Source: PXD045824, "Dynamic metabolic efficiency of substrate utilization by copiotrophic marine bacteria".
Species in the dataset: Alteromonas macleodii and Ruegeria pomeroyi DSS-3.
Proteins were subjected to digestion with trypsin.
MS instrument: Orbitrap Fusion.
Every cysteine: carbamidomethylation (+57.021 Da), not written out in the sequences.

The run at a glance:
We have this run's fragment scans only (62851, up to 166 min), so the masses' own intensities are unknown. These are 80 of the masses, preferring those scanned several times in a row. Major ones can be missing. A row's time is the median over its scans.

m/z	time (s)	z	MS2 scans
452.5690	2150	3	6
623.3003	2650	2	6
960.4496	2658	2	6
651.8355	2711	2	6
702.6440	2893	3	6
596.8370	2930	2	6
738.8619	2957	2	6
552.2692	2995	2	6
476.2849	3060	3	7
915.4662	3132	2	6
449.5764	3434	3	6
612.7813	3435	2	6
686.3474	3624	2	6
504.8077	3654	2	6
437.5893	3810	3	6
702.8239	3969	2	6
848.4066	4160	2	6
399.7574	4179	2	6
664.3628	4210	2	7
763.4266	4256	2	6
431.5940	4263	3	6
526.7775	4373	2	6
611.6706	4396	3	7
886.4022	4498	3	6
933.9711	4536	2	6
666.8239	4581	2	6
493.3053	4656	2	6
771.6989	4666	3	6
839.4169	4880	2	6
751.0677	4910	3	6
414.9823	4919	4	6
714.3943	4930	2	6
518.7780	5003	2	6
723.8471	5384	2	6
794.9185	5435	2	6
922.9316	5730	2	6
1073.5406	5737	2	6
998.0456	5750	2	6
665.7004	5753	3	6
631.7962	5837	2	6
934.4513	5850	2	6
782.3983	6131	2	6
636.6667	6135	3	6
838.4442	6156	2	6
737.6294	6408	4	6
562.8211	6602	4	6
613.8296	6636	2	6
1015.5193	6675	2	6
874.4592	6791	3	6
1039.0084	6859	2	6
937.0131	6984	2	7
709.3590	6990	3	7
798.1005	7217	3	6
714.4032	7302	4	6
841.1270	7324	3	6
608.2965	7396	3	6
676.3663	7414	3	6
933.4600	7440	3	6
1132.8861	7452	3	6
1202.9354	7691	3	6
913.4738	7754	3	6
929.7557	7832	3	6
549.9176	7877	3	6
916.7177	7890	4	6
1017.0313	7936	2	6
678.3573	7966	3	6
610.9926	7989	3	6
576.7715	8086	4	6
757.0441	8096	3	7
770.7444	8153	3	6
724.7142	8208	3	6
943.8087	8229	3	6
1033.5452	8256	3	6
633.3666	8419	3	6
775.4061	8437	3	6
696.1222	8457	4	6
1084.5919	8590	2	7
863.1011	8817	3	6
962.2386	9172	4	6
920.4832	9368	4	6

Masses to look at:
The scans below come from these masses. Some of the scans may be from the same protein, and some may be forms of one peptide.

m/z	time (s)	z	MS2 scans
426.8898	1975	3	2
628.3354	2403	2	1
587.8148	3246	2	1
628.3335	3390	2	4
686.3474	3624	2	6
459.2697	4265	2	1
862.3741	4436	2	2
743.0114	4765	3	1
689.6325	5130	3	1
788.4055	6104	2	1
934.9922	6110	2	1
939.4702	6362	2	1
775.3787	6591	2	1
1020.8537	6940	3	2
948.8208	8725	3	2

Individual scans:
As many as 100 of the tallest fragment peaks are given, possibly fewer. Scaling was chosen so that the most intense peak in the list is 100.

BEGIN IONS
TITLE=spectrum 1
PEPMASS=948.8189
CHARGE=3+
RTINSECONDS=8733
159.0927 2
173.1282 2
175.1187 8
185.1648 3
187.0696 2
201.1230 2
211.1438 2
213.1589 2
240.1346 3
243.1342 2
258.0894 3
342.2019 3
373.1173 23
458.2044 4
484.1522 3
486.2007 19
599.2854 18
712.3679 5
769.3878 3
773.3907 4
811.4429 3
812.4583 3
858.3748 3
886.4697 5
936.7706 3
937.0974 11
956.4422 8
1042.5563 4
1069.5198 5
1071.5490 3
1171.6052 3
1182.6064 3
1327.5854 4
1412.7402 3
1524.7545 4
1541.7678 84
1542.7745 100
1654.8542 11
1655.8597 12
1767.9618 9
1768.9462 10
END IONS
What each peak is: nothing assigned
Rank 1: no peptide assigned

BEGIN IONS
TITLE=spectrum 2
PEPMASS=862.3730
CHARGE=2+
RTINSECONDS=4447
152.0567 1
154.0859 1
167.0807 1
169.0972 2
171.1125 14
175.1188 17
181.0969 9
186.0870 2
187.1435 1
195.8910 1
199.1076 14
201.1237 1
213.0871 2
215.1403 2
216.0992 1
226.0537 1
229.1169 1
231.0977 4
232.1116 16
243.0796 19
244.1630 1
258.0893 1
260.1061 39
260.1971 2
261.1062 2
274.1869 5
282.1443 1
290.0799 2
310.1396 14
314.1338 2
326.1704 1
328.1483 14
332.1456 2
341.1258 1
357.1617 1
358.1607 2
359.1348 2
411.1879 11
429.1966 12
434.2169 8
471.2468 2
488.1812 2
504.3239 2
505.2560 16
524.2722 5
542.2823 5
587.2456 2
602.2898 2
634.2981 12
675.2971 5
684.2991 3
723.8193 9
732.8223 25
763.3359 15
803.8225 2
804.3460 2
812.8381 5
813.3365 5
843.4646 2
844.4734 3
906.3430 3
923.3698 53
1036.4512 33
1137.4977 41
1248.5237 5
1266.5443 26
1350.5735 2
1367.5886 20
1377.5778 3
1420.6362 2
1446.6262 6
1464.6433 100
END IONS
What each peak is:
1464.6433	y12
923.3698	y7
1137.4977	y9
260.1061	b2
1036.4512	y8
1266.5443	y10
732.8223	y12++
1367.5886	y11
175.1188	y1
505.2560	y4
232.1116	a2
763.3359	y6
328.1483	int(PTE)
199.1076	int(PT)
310.1396	int(PTE-H2O)
171.1125	int(PT-CO)
634.2981	y5
429.1966	int(PTET)
723.8193	y12-H2O++
181.0969	int(PT-H2O)
434.2169	y3
1446.6262	y12-H2O
274.1869	y2
813.3365	y13++ iso1
542.2823	int(PTETL)
812.8381	y13++
1248.5237	y10-H2O
675.2971	y11-H2O++
231.0977	int(TE)
684.2991	y11++
906.3430	y7-NH3
359.1348	int(CPT)
1350.5735	y11-NH3
213.0871	int(TE-H2O)
332.1456	int(TET)
314.1338	int(TET-H2O)
290.0799	int(CE)
587.2456	b5
488.1812	int(CPTE)
215.1403	int(TL)
357.1617	b3
341.1258	int(CPT-H2O)
258.0893	int(CP)
187.1435	int(TL-CO)
Rank 1: VCPTETLCEEACVR
Probability correct: 99%
Could also be: none found
Source protein: Pyridine nucleotide-disulfide oxidoreductase family protein (SPO1776, Q5LSJ2)

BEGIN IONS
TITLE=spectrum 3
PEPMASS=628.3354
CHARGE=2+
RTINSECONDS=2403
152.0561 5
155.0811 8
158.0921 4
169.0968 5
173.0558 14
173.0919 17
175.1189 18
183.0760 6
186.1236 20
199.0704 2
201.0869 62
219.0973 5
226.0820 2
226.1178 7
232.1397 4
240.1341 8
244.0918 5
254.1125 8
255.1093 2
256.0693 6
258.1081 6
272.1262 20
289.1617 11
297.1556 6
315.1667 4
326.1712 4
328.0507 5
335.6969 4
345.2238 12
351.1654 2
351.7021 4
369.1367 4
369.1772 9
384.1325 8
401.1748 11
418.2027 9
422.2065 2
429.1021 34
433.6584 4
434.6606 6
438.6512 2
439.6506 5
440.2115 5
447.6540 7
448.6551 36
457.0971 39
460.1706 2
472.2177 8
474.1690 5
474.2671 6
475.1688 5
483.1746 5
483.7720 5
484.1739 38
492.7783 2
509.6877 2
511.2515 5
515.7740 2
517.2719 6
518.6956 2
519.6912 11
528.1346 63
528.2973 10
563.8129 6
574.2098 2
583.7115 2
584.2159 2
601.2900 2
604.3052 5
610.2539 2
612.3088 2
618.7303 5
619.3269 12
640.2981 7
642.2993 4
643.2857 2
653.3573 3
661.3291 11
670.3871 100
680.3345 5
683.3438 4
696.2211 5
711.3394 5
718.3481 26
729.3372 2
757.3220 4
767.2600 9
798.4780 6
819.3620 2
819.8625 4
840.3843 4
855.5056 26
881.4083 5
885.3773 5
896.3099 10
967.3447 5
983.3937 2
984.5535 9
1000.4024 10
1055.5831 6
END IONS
What each peak is:
670.3871	y6
201.0869	b2
855.5056	y8
272.1262	b3
175.1189	y1
173.0919	a2
619.3269	parent-H2O++
345.2238	y3
528.2973	y10++
984.5535	y9
254.1125	b3-H2O
798.4780	y7
1055.5831	y10
183.0760	b2-H2O
258.1081	int(AEG)
474.2671	y4
297.1556	int(EGK-H2O)
563.8129	y11++
483.7720	y9-H2O++
232.1397	y2
158.0921	y1-NH3
335.6969	y6++
683.3438	b7
326.1712	int(PVE)
315.1667	int(EGK)
653.3573	y6-NH3
492.7783	y9++
Rank 1: EAAEGKPVEIGR
Probability correct: 99%
Could also be: none found
Source protein: Pyridine nucleotide-disulfide oxidoreductase family protein (SPO1776, Q5LSJ2)
Probably mixed in: DGANQRQDDYGGSVENR, charge 3, m/z 627.61; its peaks: b2 173.0558, b3 244.0918, y2 289.1617, y3 418.2027, y4 517.2719, y5 604.3052, b6 642.2993, y6 661.3291, y7 718.3481, y8 881.4083, b8 885.3773, b9 1000.4024

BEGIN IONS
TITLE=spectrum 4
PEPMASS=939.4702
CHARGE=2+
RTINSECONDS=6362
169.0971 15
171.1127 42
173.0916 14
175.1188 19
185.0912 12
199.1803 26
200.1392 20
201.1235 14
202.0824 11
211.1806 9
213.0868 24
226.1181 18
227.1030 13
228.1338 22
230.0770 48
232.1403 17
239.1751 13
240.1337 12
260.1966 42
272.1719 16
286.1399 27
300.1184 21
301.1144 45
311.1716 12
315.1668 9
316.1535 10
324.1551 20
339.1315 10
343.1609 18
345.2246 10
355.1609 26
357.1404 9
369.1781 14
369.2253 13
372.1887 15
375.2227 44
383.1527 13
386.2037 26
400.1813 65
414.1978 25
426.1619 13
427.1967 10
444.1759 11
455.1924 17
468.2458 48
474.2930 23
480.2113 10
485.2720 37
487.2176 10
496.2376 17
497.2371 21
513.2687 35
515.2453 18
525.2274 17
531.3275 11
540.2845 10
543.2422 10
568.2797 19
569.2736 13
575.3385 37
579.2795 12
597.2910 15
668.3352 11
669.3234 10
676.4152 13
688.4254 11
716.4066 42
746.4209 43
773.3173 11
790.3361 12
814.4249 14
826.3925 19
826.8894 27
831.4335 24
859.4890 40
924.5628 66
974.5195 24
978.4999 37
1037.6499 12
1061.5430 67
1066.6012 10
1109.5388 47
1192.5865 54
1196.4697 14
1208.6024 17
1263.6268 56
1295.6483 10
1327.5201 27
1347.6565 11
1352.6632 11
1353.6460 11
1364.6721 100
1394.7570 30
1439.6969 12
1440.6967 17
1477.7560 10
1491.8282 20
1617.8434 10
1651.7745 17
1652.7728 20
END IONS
What each peak is:
1109.5388	y10
716.4066	y7
978.4999	y9
826.8894	y16++ iso1
199.1803	a2
831.4335	y8
1652.7728	y16 iso1
175.1188	y1
826.3925	y16++
1440.6967	y14 iso1
1208.6024	y11
232.1403	y2
1651.7745	y16
1439.6969	y14
1352.6632	y13
531.3275	y5
345.2246	y3
1295.6483	y12
Rank 1: LIPDSGSVMFDGQSVLGR
Probability correct: 90%
Could also be: none found
Source protein: Branched-chain amino acid ABC transporter, ATP-binding protein (SPO1018, Q5LUN5)
Probably mixed in: VADNITAMSDGNLTVDLK, charge 2, m/z 938.97; its peaks: b2 171.1127, y2 260.1966, b3 286.1399, y3 375.2227, b4 400.1813, y4 474.2930, b5 513.2687, y5 575.3385, y6 688.4254, y8 859.4890, y9 974.5195, y10 1061.5430, y11 1192.5865, y12 1263.6268, y13 1364.6721, y14 1477.7560

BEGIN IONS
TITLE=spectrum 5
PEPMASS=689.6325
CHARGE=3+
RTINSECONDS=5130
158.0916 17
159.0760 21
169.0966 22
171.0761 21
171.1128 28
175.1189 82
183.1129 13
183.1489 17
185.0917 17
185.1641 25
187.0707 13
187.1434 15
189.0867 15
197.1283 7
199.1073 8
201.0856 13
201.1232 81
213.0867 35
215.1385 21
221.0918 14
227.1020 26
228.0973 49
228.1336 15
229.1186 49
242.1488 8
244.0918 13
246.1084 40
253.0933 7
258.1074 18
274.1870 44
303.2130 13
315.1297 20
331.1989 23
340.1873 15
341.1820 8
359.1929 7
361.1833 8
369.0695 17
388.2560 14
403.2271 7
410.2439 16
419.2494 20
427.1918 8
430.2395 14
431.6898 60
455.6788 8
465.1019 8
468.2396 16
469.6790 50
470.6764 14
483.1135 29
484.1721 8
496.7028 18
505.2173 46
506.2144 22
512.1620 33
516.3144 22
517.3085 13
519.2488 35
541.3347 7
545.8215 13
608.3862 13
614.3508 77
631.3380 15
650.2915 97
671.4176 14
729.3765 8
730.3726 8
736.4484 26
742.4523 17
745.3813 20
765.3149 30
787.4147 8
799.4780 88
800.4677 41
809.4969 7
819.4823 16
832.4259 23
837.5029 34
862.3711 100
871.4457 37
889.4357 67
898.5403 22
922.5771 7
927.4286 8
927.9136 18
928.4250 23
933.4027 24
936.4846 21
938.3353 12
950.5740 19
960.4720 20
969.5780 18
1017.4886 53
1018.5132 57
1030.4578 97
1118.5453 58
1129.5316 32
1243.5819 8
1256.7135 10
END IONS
What each peak is: nothing assigned
Rank 1: unknown
Part of the spectrum fits: GLARPIQTLTGAGSNDIEVR, charge 3, m/z 690.04; its peaks: b2 171.1128, y1 175.1189, b3 242.1488, y2 274.1870, y3 403.2271, y4 516.3144, b6 608.3862, y5 631.3380, b7 736.4484, y6 745.3813, y8 889.4357, b9 950.5740, y9 960.4720, y11 1118.5453

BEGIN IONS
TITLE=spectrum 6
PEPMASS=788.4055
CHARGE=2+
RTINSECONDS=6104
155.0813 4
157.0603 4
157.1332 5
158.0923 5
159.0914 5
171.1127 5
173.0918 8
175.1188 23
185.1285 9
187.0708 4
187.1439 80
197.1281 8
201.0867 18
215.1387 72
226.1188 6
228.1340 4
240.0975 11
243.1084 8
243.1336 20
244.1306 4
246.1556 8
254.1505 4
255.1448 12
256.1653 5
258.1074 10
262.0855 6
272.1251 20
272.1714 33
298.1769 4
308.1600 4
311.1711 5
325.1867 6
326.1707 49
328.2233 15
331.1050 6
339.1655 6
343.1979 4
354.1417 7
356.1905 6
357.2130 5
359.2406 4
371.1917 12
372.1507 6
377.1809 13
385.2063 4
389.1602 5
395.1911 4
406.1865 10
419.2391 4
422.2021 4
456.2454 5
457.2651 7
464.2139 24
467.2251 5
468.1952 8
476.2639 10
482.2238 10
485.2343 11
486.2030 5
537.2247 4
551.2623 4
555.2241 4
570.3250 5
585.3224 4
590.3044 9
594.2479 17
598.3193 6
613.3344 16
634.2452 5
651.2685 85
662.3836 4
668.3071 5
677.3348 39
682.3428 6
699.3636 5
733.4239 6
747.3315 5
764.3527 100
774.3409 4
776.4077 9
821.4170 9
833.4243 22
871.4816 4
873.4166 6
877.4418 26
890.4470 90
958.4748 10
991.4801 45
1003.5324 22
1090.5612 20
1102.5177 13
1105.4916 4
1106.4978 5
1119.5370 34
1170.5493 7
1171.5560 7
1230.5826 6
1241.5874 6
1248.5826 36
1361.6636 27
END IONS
What each peak is:
764.3527	y7
651.2685	y6
187.1439	a2
215.1387	b2
991.4801	y9
1248.5826	y11
1119.5370	y10
1361.6636	y12
877.4418	y8
175.1188	y1
243.1336	int(LE)
594.2479	y5
328.2233	b3
1102.5177	y10-NH3
371.1917	int(LEQ)
485.2343	int(LEQN)
240.0975	int(EQ-H2O)
406.1865	y3
258.1074	int(EQ)
243.1084	int(QN)
246.1556	y2
197.1281	b2-H2O
457.2651	b4
354.1417	int(EQN-H2O)
356.1905	int(QNI)
372.1507	int(EQN)
682.3428	b6-NH3
389.1602	y3-NH3
158.0923	y1-NH3
699.3636	b6
171.1127	int(LG)
747.3315	y7-NH3
634.2452	y6-NH3
585.3224	b5
228.1340	int(NI)
537.2247	y4
Rank 1: TILEQNILGGMCAR
Probability correct: 99%
Could also be: none found
Source protein: Pyridine nucleotide-disulfide oxidoreductase family protein (SPO1776, Q5LSJ2)
Probably mixed in: AGFEAGLASWQAPDHPYSDLAR, charge 3, m/z 787.04; its peaks: y3 359.2406, y7 821.4170, y8 958.4748, y10 1170.5493, y11 1241.5874

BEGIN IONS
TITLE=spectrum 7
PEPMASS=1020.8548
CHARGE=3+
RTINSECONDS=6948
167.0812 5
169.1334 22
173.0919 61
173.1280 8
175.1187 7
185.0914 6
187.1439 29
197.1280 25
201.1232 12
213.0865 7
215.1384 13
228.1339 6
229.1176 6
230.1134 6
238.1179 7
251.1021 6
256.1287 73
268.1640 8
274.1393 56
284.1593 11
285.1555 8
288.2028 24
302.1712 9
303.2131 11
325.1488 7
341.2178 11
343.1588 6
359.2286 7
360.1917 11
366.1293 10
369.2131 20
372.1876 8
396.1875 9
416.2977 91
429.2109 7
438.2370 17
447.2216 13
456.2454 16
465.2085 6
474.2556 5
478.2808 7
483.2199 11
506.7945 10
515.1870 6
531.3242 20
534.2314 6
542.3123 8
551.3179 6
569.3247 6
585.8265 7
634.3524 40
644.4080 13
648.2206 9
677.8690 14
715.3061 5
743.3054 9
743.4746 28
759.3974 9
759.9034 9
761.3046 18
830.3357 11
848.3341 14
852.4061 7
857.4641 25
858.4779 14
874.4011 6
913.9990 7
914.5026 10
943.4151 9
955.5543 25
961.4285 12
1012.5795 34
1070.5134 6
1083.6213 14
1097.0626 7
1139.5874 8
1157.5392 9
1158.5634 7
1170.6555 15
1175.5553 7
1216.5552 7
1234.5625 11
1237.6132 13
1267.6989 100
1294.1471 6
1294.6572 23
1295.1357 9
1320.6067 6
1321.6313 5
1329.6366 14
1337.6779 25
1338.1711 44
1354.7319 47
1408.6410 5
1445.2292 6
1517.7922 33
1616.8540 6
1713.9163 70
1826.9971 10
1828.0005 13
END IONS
What each peak is: nothing assigned
Rank 1: no confident match

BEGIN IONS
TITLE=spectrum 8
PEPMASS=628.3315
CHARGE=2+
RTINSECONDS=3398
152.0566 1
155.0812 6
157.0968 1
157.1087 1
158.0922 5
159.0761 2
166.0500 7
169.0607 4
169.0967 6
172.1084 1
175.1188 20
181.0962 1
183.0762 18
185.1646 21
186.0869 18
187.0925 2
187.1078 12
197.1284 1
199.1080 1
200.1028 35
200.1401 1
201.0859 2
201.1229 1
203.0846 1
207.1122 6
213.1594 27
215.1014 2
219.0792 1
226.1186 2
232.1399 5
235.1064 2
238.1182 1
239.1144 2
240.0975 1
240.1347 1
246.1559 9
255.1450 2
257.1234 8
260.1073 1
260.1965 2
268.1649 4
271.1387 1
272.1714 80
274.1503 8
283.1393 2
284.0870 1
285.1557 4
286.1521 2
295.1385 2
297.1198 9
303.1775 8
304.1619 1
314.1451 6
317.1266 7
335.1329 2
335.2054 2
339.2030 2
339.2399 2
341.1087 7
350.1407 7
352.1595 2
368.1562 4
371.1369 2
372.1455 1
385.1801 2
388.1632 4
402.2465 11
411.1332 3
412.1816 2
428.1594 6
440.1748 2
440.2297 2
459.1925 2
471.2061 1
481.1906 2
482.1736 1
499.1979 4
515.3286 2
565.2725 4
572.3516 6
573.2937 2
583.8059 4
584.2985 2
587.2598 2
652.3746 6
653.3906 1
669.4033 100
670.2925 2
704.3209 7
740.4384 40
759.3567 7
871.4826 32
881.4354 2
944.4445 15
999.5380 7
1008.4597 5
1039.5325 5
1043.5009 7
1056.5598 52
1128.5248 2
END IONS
What each peak is:
669.4033	y7
1056.5598	y11
740.4384	y8
200.1028	b2
871.4826	y9
213.1594	int(IV)
185.1646	int(IV-CO)
175.1188	y1
186.0869	int(QG)
183.0762	b2-NH3
402.2465	y4
257.1234	b3
303.1775	y3
317.1266	int(GQM)
999.5380	y10
155.0812	int(PG)
572.3516	y6
314.1451	int(QGQ)
169.0967	int(AP)
652.3746	y7-NH3
232.1399	y2
1039.5325	y11-NH3
158.0922	y1-NH3
368.1562	b4-NH3
499.1979	b5-NH3
388.1632	int(GQMA)
268.1649	int(PGI)
335.2054	y7++
226.1186	int(APG)
587.2598	b6
584.2985	y12-NH3++
187.0925	int(QG) iso1
385.1801	b4
339.2030	int(APGI)
239.1144	b3-H2O
515.3286	y5
286.1521	y3-NH3
203.0846	int(MA)
240.0975	b3-NH3
172.1084	a2
260.1073	int(QM)
157.1087	y1-H2O
Rank 1: AQGQMAPGIVAGR
Probability correct: 99%
Could also be: none found
Source protein: Pyridine nucleotide-disulfide oxidoreductase family protein (SPO1776, Q5LSJ2)

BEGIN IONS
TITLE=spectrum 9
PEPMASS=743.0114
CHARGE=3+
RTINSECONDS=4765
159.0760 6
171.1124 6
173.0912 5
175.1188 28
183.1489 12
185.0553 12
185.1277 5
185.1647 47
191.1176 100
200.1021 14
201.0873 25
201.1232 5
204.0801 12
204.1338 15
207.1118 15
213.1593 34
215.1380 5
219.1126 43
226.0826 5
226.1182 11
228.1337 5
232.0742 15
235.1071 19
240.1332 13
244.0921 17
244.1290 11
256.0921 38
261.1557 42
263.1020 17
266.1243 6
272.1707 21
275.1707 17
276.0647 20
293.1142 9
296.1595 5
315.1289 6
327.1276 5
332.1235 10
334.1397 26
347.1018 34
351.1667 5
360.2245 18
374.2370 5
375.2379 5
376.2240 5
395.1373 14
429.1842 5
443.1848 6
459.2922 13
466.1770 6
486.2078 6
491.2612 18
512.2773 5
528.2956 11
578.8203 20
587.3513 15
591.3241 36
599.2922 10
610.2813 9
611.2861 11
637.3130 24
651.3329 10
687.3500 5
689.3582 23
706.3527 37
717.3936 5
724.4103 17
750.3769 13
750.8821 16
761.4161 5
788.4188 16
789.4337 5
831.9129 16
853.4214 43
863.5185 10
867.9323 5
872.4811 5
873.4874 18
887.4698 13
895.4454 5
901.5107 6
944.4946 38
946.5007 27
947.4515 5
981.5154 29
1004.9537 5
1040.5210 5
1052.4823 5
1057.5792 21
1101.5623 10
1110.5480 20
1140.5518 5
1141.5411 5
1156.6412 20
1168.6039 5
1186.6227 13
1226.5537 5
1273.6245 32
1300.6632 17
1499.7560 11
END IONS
What each peak is:
191.1176	a2
219.1126	b2
261.1557	y2
944.4946	y8
706.3527	y12-NH3++
347.1018	int(DCA)
334.1397	b3
1057.5792	y9
360.2245	y3
724.4103	y6
1300.6632	y11
750.8821	y13++ iso1
831.9129	y14++
587.3513	y5
395.1373	int(CAY)
887.4698	y7
1186.6227	y10
750.3769	y13++
459.2922	y4
1499.7560	y13
244.1290	y2-NH3
443.1848	int(AQNE)
486.2078	int(GYHQ)
466.1770	int(CAYA)
947.4515	y16++
1168.6039	y10-H2O
1004.9537	y17++
Rank 1: AFDCAYAQNELGYHQVVNK
Probability correct: 99%
Could also be: none found
Source protein: DUF4142 domain-containing protein (SPO0257, Q5LX51)

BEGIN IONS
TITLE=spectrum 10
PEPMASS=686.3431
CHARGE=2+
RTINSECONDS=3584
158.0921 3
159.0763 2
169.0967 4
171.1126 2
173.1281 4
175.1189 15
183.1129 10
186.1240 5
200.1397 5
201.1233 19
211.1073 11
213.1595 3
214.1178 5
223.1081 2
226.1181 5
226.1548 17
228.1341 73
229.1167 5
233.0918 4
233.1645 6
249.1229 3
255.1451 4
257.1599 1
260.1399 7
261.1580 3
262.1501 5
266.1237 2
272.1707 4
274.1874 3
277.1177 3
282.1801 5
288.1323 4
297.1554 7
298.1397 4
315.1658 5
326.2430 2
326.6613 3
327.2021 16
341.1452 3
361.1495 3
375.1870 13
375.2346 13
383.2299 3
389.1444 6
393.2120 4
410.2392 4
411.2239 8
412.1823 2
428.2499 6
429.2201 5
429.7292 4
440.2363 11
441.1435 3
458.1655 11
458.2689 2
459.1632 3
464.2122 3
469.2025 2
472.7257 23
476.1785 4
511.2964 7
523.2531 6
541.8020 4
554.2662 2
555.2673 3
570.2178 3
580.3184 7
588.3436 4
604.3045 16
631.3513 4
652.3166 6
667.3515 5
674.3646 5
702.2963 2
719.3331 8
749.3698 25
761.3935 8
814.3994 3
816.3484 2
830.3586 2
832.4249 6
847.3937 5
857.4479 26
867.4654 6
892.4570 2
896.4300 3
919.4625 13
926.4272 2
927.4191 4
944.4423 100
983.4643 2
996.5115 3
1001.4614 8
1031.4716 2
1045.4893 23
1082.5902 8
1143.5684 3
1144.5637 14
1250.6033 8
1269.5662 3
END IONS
What each peak is:
944.4423	y8
228.1341	b2
472.7257	y8++
1045.4893	y9
201.1233	int(VT)
327.2021	b3
604.3045	y5
175.1189	y1
1144.5637	y10
375.2346	y3
211.1073	b2-NH3
183.1129	int(VT-H2O)
719.3331	y6
411.2239	b4-NH3
297.1554	int(NVT-H2O)
428.2499	b4
523.2531	y9++
262.1501	y2
214.1178	int(NV)
186.1240	int(NV-CO)
847.3937	y7
200.1397	a2
315.1658	int(NVT)
226.1181	int(PQ)
927.4191	y8-NH3
410.2392	b4-H2O
173.1281	int(VT-CO)
158.0921	y1-NH3
570.2178	int(PQDND)
341.1452	int(PQD)
464.2122	y8-NH3++
926.4272	y8-H2O
830.3586	y7-NH3
Rank 1: LNVTPQDNDLSR
Probability correct: 99%
Could also be: none found
Source protein: DUF4142 domain-containing protein (SPO0257, Q5LX51)
Probably mixed in: EVFESLSPAHQK, charge 2, m/z 686.35; its peaks: b2 229.1167, y5 580.3184, y6 667.3515, y8 867.4654, y9 996.5115

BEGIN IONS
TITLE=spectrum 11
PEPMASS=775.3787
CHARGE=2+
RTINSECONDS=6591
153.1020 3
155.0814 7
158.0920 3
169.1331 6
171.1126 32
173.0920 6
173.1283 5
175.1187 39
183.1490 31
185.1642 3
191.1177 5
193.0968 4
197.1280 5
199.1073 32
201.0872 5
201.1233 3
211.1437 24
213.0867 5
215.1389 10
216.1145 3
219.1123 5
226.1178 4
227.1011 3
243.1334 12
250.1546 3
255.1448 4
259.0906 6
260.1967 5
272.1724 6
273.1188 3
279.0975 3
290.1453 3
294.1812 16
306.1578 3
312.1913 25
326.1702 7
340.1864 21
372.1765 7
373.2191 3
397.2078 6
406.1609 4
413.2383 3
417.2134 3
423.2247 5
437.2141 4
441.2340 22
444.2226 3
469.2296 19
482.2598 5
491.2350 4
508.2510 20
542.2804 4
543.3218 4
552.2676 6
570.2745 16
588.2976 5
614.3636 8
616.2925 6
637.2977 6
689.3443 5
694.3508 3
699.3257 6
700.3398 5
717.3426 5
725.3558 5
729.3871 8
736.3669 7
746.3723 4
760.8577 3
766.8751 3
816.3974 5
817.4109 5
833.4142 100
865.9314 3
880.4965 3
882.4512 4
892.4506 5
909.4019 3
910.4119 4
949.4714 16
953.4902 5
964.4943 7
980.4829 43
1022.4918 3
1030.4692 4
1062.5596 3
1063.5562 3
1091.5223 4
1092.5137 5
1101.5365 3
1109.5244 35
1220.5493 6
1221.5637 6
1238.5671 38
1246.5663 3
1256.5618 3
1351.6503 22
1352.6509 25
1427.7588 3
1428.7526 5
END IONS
What each peak is:
833.4142	y7
980.4829	y8
175.1187	y1
1238.5671	y10
1109.5244	y9
199.1073	b2
171.1126	a2
183.1490	int(PL-CO)
312.1913	b3
1352.6509	y11 iso1
211.1437	int(PL)
1351.6503	y11
441.2340	b4
340.1864	int(PLE)
508.2510	y4
469.2296	int(PLEE)
294.1812	b3-H2O
570.2745	b5
243.1334	int(LE)
215.1389	int(LE-CO)
736.3669	y6
326.1702	int(PVE)
372.1765	int(LEE)
637.2977	y5
397.2078	int(PVEA)
616.2925	int(PLEEF)
173.0920	int(EA-CO)
552.2676	b5-H2O
259.0906	int(EE)
169.1331	int(PV-CO)
1220.5493	y10-H2O
197.1280	int(PV)
201.0872	int(EA)
717.3426	b6
191.1177	int(AF-CO)
423.2247	b4-H2O
219.1123	int(AF)
1091.5223	y9-H2O
542.2804	a5
437.2141	y3
406.1609	int(EEF)
417.2134	y7++
158.0920	y1-NH3
413.2383	a4
273.1188	y2-NH3
290.1453	y2
Rank 1: TPLEEFPVEAFDR
Probability correct: 99%
Could also be: none found
Source protein: Gluconate 5-dehydrogenase (idnO, Q5LQS1)

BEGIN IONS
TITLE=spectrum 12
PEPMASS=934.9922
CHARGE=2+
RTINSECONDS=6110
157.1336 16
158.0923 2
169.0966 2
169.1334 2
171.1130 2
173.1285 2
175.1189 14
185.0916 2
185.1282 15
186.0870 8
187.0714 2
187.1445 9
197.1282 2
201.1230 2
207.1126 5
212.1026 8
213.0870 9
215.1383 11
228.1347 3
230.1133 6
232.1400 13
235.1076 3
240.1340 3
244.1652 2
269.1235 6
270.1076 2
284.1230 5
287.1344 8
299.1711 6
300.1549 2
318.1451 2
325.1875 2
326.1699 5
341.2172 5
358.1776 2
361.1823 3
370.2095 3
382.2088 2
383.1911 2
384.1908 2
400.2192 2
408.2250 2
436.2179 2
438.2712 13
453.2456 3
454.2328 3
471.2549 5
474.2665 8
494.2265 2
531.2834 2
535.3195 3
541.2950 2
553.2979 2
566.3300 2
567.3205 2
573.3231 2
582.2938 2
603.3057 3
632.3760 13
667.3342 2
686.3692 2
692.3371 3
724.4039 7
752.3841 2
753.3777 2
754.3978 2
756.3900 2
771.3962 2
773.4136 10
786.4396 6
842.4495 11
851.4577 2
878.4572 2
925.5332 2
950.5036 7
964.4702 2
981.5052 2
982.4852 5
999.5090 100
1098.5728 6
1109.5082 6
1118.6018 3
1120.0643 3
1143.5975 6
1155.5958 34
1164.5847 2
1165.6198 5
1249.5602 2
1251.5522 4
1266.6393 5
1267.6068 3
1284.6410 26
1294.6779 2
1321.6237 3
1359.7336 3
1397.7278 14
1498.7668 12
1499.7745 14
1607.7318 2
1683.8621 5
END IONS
What each peak is:
999.5090	y9
1155.5958	y11
1284.6410	y12
157.1336	a2
185.1282	b2
175.1189	y1
1499.7745	y14 iso1
1397.7278	y13
232.1400	y2
1498.7668	y14
215.1383	int(TL)
773.4136	y7
187.1445	int(TL-CO)
186.0870	int(GQ)
212.1026	int(QT-H2O)
474.2665	y4
287.1344	int(GQT)
1098.5728	y10
269.1235	int(GQT-H2O)
230.1133	int(QT)
299.1711	int(IGQ)
982.4852	y9-NH3
326.1699	int(VPE)
471.2549	b5
284.1230	int(PEG)
1266.6393	y12-H2O
1683.8621	y16
603.3057	y5
361.1823	y3
370.2095	b4
453.2456	b5-H2O
454.2328	b5-NH3
1267.6068	y12-NH3
566.3300	b6-H2O
753.3777	b8-NH3
197.1282	int(VP)
300.1549	int(LEG)
851.4577	b9-H2O
169.1334	int(VP-CO)
187.0714	int(EG)
756.3900	y7-NH3
981.5052	y9-H2O
158.0923	y1-NH3
400.2192	int(IGQT)
171.1130	int(IG)
383.1911	int(EGVP)
Rank 1: AIGQTLEGVPEGLELEGR as its M+1 isotope
Probability correct: 99%
Could also be: none found
Source protein: Pyridine nucleotide-disulfide oxidoreductase family protein (SPO1776, Q5LSJ2)

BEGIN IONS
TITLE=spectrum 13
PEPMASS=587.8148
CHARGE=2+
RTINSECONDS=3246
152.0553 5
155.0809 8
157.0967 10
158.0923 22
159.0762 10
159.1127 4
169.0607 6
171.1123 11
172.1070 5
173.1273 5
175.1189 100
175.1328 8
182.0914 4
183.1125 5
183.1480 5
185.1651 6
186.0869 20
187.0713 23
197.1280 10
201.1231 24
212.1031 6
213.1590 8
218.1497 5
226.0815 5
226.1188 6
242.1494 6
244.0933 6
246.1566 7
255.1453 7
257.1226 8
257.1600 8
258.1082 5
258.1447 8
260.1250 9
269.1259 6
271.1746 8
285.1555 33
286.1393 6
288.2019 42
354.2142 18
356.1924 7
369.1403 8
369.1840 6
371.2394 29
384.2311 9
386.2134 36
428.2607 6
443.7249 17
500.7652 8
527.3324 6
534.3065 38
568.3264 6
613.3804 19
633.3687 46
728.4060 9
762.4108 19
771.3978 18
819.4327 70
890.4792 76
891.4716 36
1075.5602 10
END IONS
What each peak is:
175.1189	y1
890.4792	y8
819.4327	y7
633.3687	y5
534.3065	y4
285.1555	b3
371.2394	y3
187.0713	int(GE)
158.0923	y1-NH3
186.0869	int(GQ)
762.4108	y6
354.2142	y3-NH3
1075.5602	y10
197.1280	int(PV)
159.0762	int(GE-CO)
157.0967	b2
500.7652	y9-H2O++
257.1600	a3
257.1226	int(GQA)
356.1924	b4
169.0607	int(GE-H2O)
286.1393	int(GEV)
258.1082	int(AGE)
Rank 1: VGQAGEVYPVR
Probability correct: 99%
Could also be: none found
Source protein: Acetoin dehydrogenase complex, E2 component, dihydrolipoamide acetyltransferase (acoC, Q5LLX5)

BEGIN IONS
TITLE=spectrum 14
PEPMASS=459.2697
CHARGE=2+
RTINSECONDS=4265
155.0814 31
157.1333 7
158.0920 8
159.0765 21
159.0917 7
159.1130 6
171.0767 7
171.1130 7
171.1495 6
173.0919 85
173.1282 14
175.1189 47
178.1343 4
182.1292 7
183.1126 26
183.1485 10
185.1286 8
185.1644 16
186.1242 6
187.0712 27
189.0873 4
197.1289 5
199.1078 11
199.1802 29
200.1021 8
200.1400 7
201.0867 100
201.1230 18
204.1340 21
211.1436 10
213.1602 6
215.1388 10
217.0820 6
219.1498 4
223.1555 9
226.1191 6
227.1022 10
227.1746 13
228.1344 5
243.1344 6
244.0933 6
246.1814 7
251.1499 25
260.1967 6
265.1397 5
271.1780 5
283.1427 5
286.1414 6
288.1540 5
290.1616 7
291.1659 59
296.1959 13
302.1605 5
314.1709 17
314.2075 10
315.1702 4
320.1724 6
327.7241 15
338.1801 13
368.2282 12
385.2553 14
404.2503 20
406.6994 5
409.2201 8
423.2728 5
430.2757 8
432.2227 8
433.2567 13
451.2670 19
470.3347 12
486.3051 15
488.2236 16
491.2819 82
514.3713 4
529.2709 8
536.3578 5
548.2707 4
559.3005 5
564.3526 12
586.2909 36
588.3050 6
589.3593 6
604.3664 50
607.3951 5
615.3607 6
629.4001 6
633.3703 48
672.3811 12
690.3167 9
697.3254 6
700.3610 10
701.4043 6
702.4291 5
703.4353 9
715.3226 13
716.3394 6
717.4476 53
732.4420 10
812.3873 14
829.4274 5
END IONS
What each peak is:
201.0867	b2
173.0919	a2
491.2819	y5
291.1659	y3
717.4476	y7
604.3664	y6
204.1340	y2
404.2503	y4
314.1709	b3
296.1959	int(LIS-H2O)
314.2075	int(LIS)
186.1242	y2-H2O
288.1540	int(SLS)
Rank 1: AELISLSGK
Probability correct: 99%
Could also be: none found
Source protein: DUF4142 domain-containing protein (SPO0257, Q5LX51)

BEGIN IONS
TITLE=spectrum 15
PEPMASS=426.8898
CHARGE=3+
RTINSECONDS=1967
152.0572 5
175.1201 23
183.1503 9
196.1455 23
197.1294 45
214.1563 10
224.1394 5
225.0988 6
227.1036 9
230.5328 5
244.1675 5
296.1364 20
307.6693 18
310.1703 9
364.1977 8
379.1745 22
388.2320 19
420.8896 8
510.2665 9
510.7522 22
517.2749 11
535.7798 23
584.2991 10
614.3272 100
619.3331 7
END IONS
What each peak is:
614.3272	y6
175.1201	y1
510.7522	y10-NH3++
296.1364	int(TGH)
388.2320	y4
307.6693	y6++
517.2749	y5
214.1563	a2
510.2665	b5-H2O
227.1036	int(PE)
420.8896	parent-H2O+++
224.1394	b2-H2O
Rank 1: QIQTGHPEAAAR
Probability correct: 90%
Could also be: none found
Source protein: Pyridine nucleotide-disulfide oxidoreductase family protein (SPO1776, Q5LSJ2)

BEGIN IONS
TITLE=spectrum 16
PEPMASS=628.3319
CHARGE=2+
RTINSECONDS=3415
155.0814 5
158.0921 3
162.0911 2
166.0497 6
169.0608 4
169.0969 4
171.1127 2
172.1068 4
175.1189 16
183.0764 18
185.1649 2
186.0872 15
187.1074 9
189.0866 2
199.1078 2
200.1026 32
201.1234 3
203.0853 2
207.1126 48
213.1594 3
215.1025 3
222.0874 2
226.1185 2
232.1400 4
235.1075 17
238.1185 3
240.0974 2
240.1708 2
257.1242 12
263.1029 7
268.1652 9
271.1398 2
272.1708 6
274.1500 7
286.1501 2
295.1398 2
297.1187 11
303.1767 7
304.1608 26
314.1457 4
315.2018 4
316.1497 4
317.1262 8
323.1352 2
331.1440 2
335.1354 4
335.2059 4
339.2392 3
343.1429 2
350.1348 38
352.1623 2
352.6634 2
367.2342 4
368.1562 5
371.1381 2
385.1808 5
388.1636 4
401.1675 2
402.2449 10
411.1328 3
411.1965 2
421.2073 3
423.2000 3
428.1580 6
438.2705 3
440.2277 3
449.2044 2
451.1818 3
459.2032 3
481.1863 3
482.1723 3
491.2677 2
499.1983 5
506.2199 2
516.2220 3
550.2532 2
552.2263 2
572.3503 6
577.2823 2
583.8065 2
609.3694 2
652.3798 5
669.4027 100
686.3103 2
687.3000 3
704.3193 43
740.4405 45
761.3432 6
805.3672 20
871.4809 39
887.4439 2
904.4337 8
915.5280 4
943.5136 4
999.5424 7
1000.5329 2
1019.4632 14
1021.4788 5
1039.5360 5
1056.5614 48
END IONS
Same precursor as scan 8 and at about the same time. Recurring here: that scan's y4, y6, y7, y7++, y8, y9, y10 and y11.
What each peak is:
669.4027	y7
1056.5614	y11
740.4405	y8
871.4809	y9
200.1026	b2
183.0764	b2-NH3
175.1189	y1
186.0872	int(QG)
257.1242	b3
402.2449	y4
268.1652	int(PGI)
317.1262	int(GQM)
999.5424	y10
303.1767	y3
572.3503	y6
155.0814	int(PG)
368.1562	b4-NH3
652.3798	y7-NH3
499.1983	b5-NH3
1039.5360	y11-NH3
385.1808	b4
169.0969	int(AP)
388.1636	int(GQMA)
232.1400	y2
335.2059	y7++
172.1068	a2
314.1457	int(QGQ)
367.2342	int(PGIV)
158.0921	y1-NH3
516.2220	b5
438.2705	int(PGIVA)
213.1594	int(IV)
185.1649	int(IV-CO)
226.1185	int(APG)
203.0853	int(MA)
331.1440	int(QMA)
286.1501	y3-NH3
171.1127	int(GI)
240.0974	b3-NH3
Rank 1: AQGQMAPGIVAGR
Probability correct: 99%
Could also be: none found
Source protein: Pyridine nucleotide-disulfide oxidoreductase family protein (SPO1776, Q5LSJ2)
Probably mixed in: SFDVTPTSDER, charge 2, m/z 627.29; its peaks: b2 235.1075, y2 304.1608, b3 350.1348, b4 449.2044, y4 506.2199, b5 550.2532, y6 704.3193, y7 805.3672, y8 904.4337, y9 1019.4632

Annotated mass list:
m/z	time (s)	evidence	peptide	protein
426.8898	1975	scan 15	QIQTGHPEAAAR	Pyridine nucleotide-disulfide oxidoreductase family protein (Q5LSJ2)
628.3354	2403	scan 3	EAAEGKPVEIGR	Pyridine nucleotide-disulfide oxidoreductase family protein (Q5LSJ2)
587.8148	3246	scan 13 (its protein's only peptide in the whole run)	VGQAGEVYPVR	acoC (rests on one peptide)
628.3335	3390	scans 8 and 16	AQGQMAPGIVAGR	Pyridine nucleotide-disulfide oxidoreductase family protein (Q5LSJ2)
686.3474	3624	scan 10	LNVTPQDNDLSR	DUF4142 domain-containing protein (Q5LX51)
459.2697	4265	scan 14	AELISLSGK	DUF4142 domain-containing protein (Q5LX51)
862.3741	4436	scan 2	VCPTETLCEEACVR	Pyridine nucleotide-disulfide oxidoreductase family protein (Q5LSJ2)
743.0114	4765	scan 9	AFDCAYAQNELGYHQVVNK	DUF4142 domain-containing protein (Q5LX51)
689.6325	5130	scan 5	unknown	-
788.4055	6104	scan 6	TILEQNILGGMCAR	Pyridine nucleotide-disulfide oxidoreductase family protein (Q5LSJ2)
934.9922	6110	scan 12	AIGQTLEGVPEGLELEGR as its M+1 isotope	Pyridine nucleotide-disulfide oxidoreductase family protein (Q5LSJ2)
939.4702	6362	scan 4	LIPDSGSVMFDGQSVLGR	Branched-chain amino acid ABC transporter, ATP-binding protein (Q5LUN5)
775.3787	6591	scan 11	TPLEEFPVEAFDR	idnO
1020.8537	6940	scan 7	unknown	-
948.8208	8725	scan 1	unknown	-

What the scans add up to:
- Scans 2, 3, 6, 8, 12, 15 and 16: 6 peptides of Pyridine nucleotide-disulfide oxidoreductase family protein (SPO1776, Q5LSJ2). These scans cover residues 2-14, 67-118 and 378-395 of its 444 residues.
- Scans 9, 10 and 14: 3 peptides of DUF4142 domain-containing protein (SPO0257, Q5LX51). These scans cover residues 82-93 and 104-131 of its 174 residues.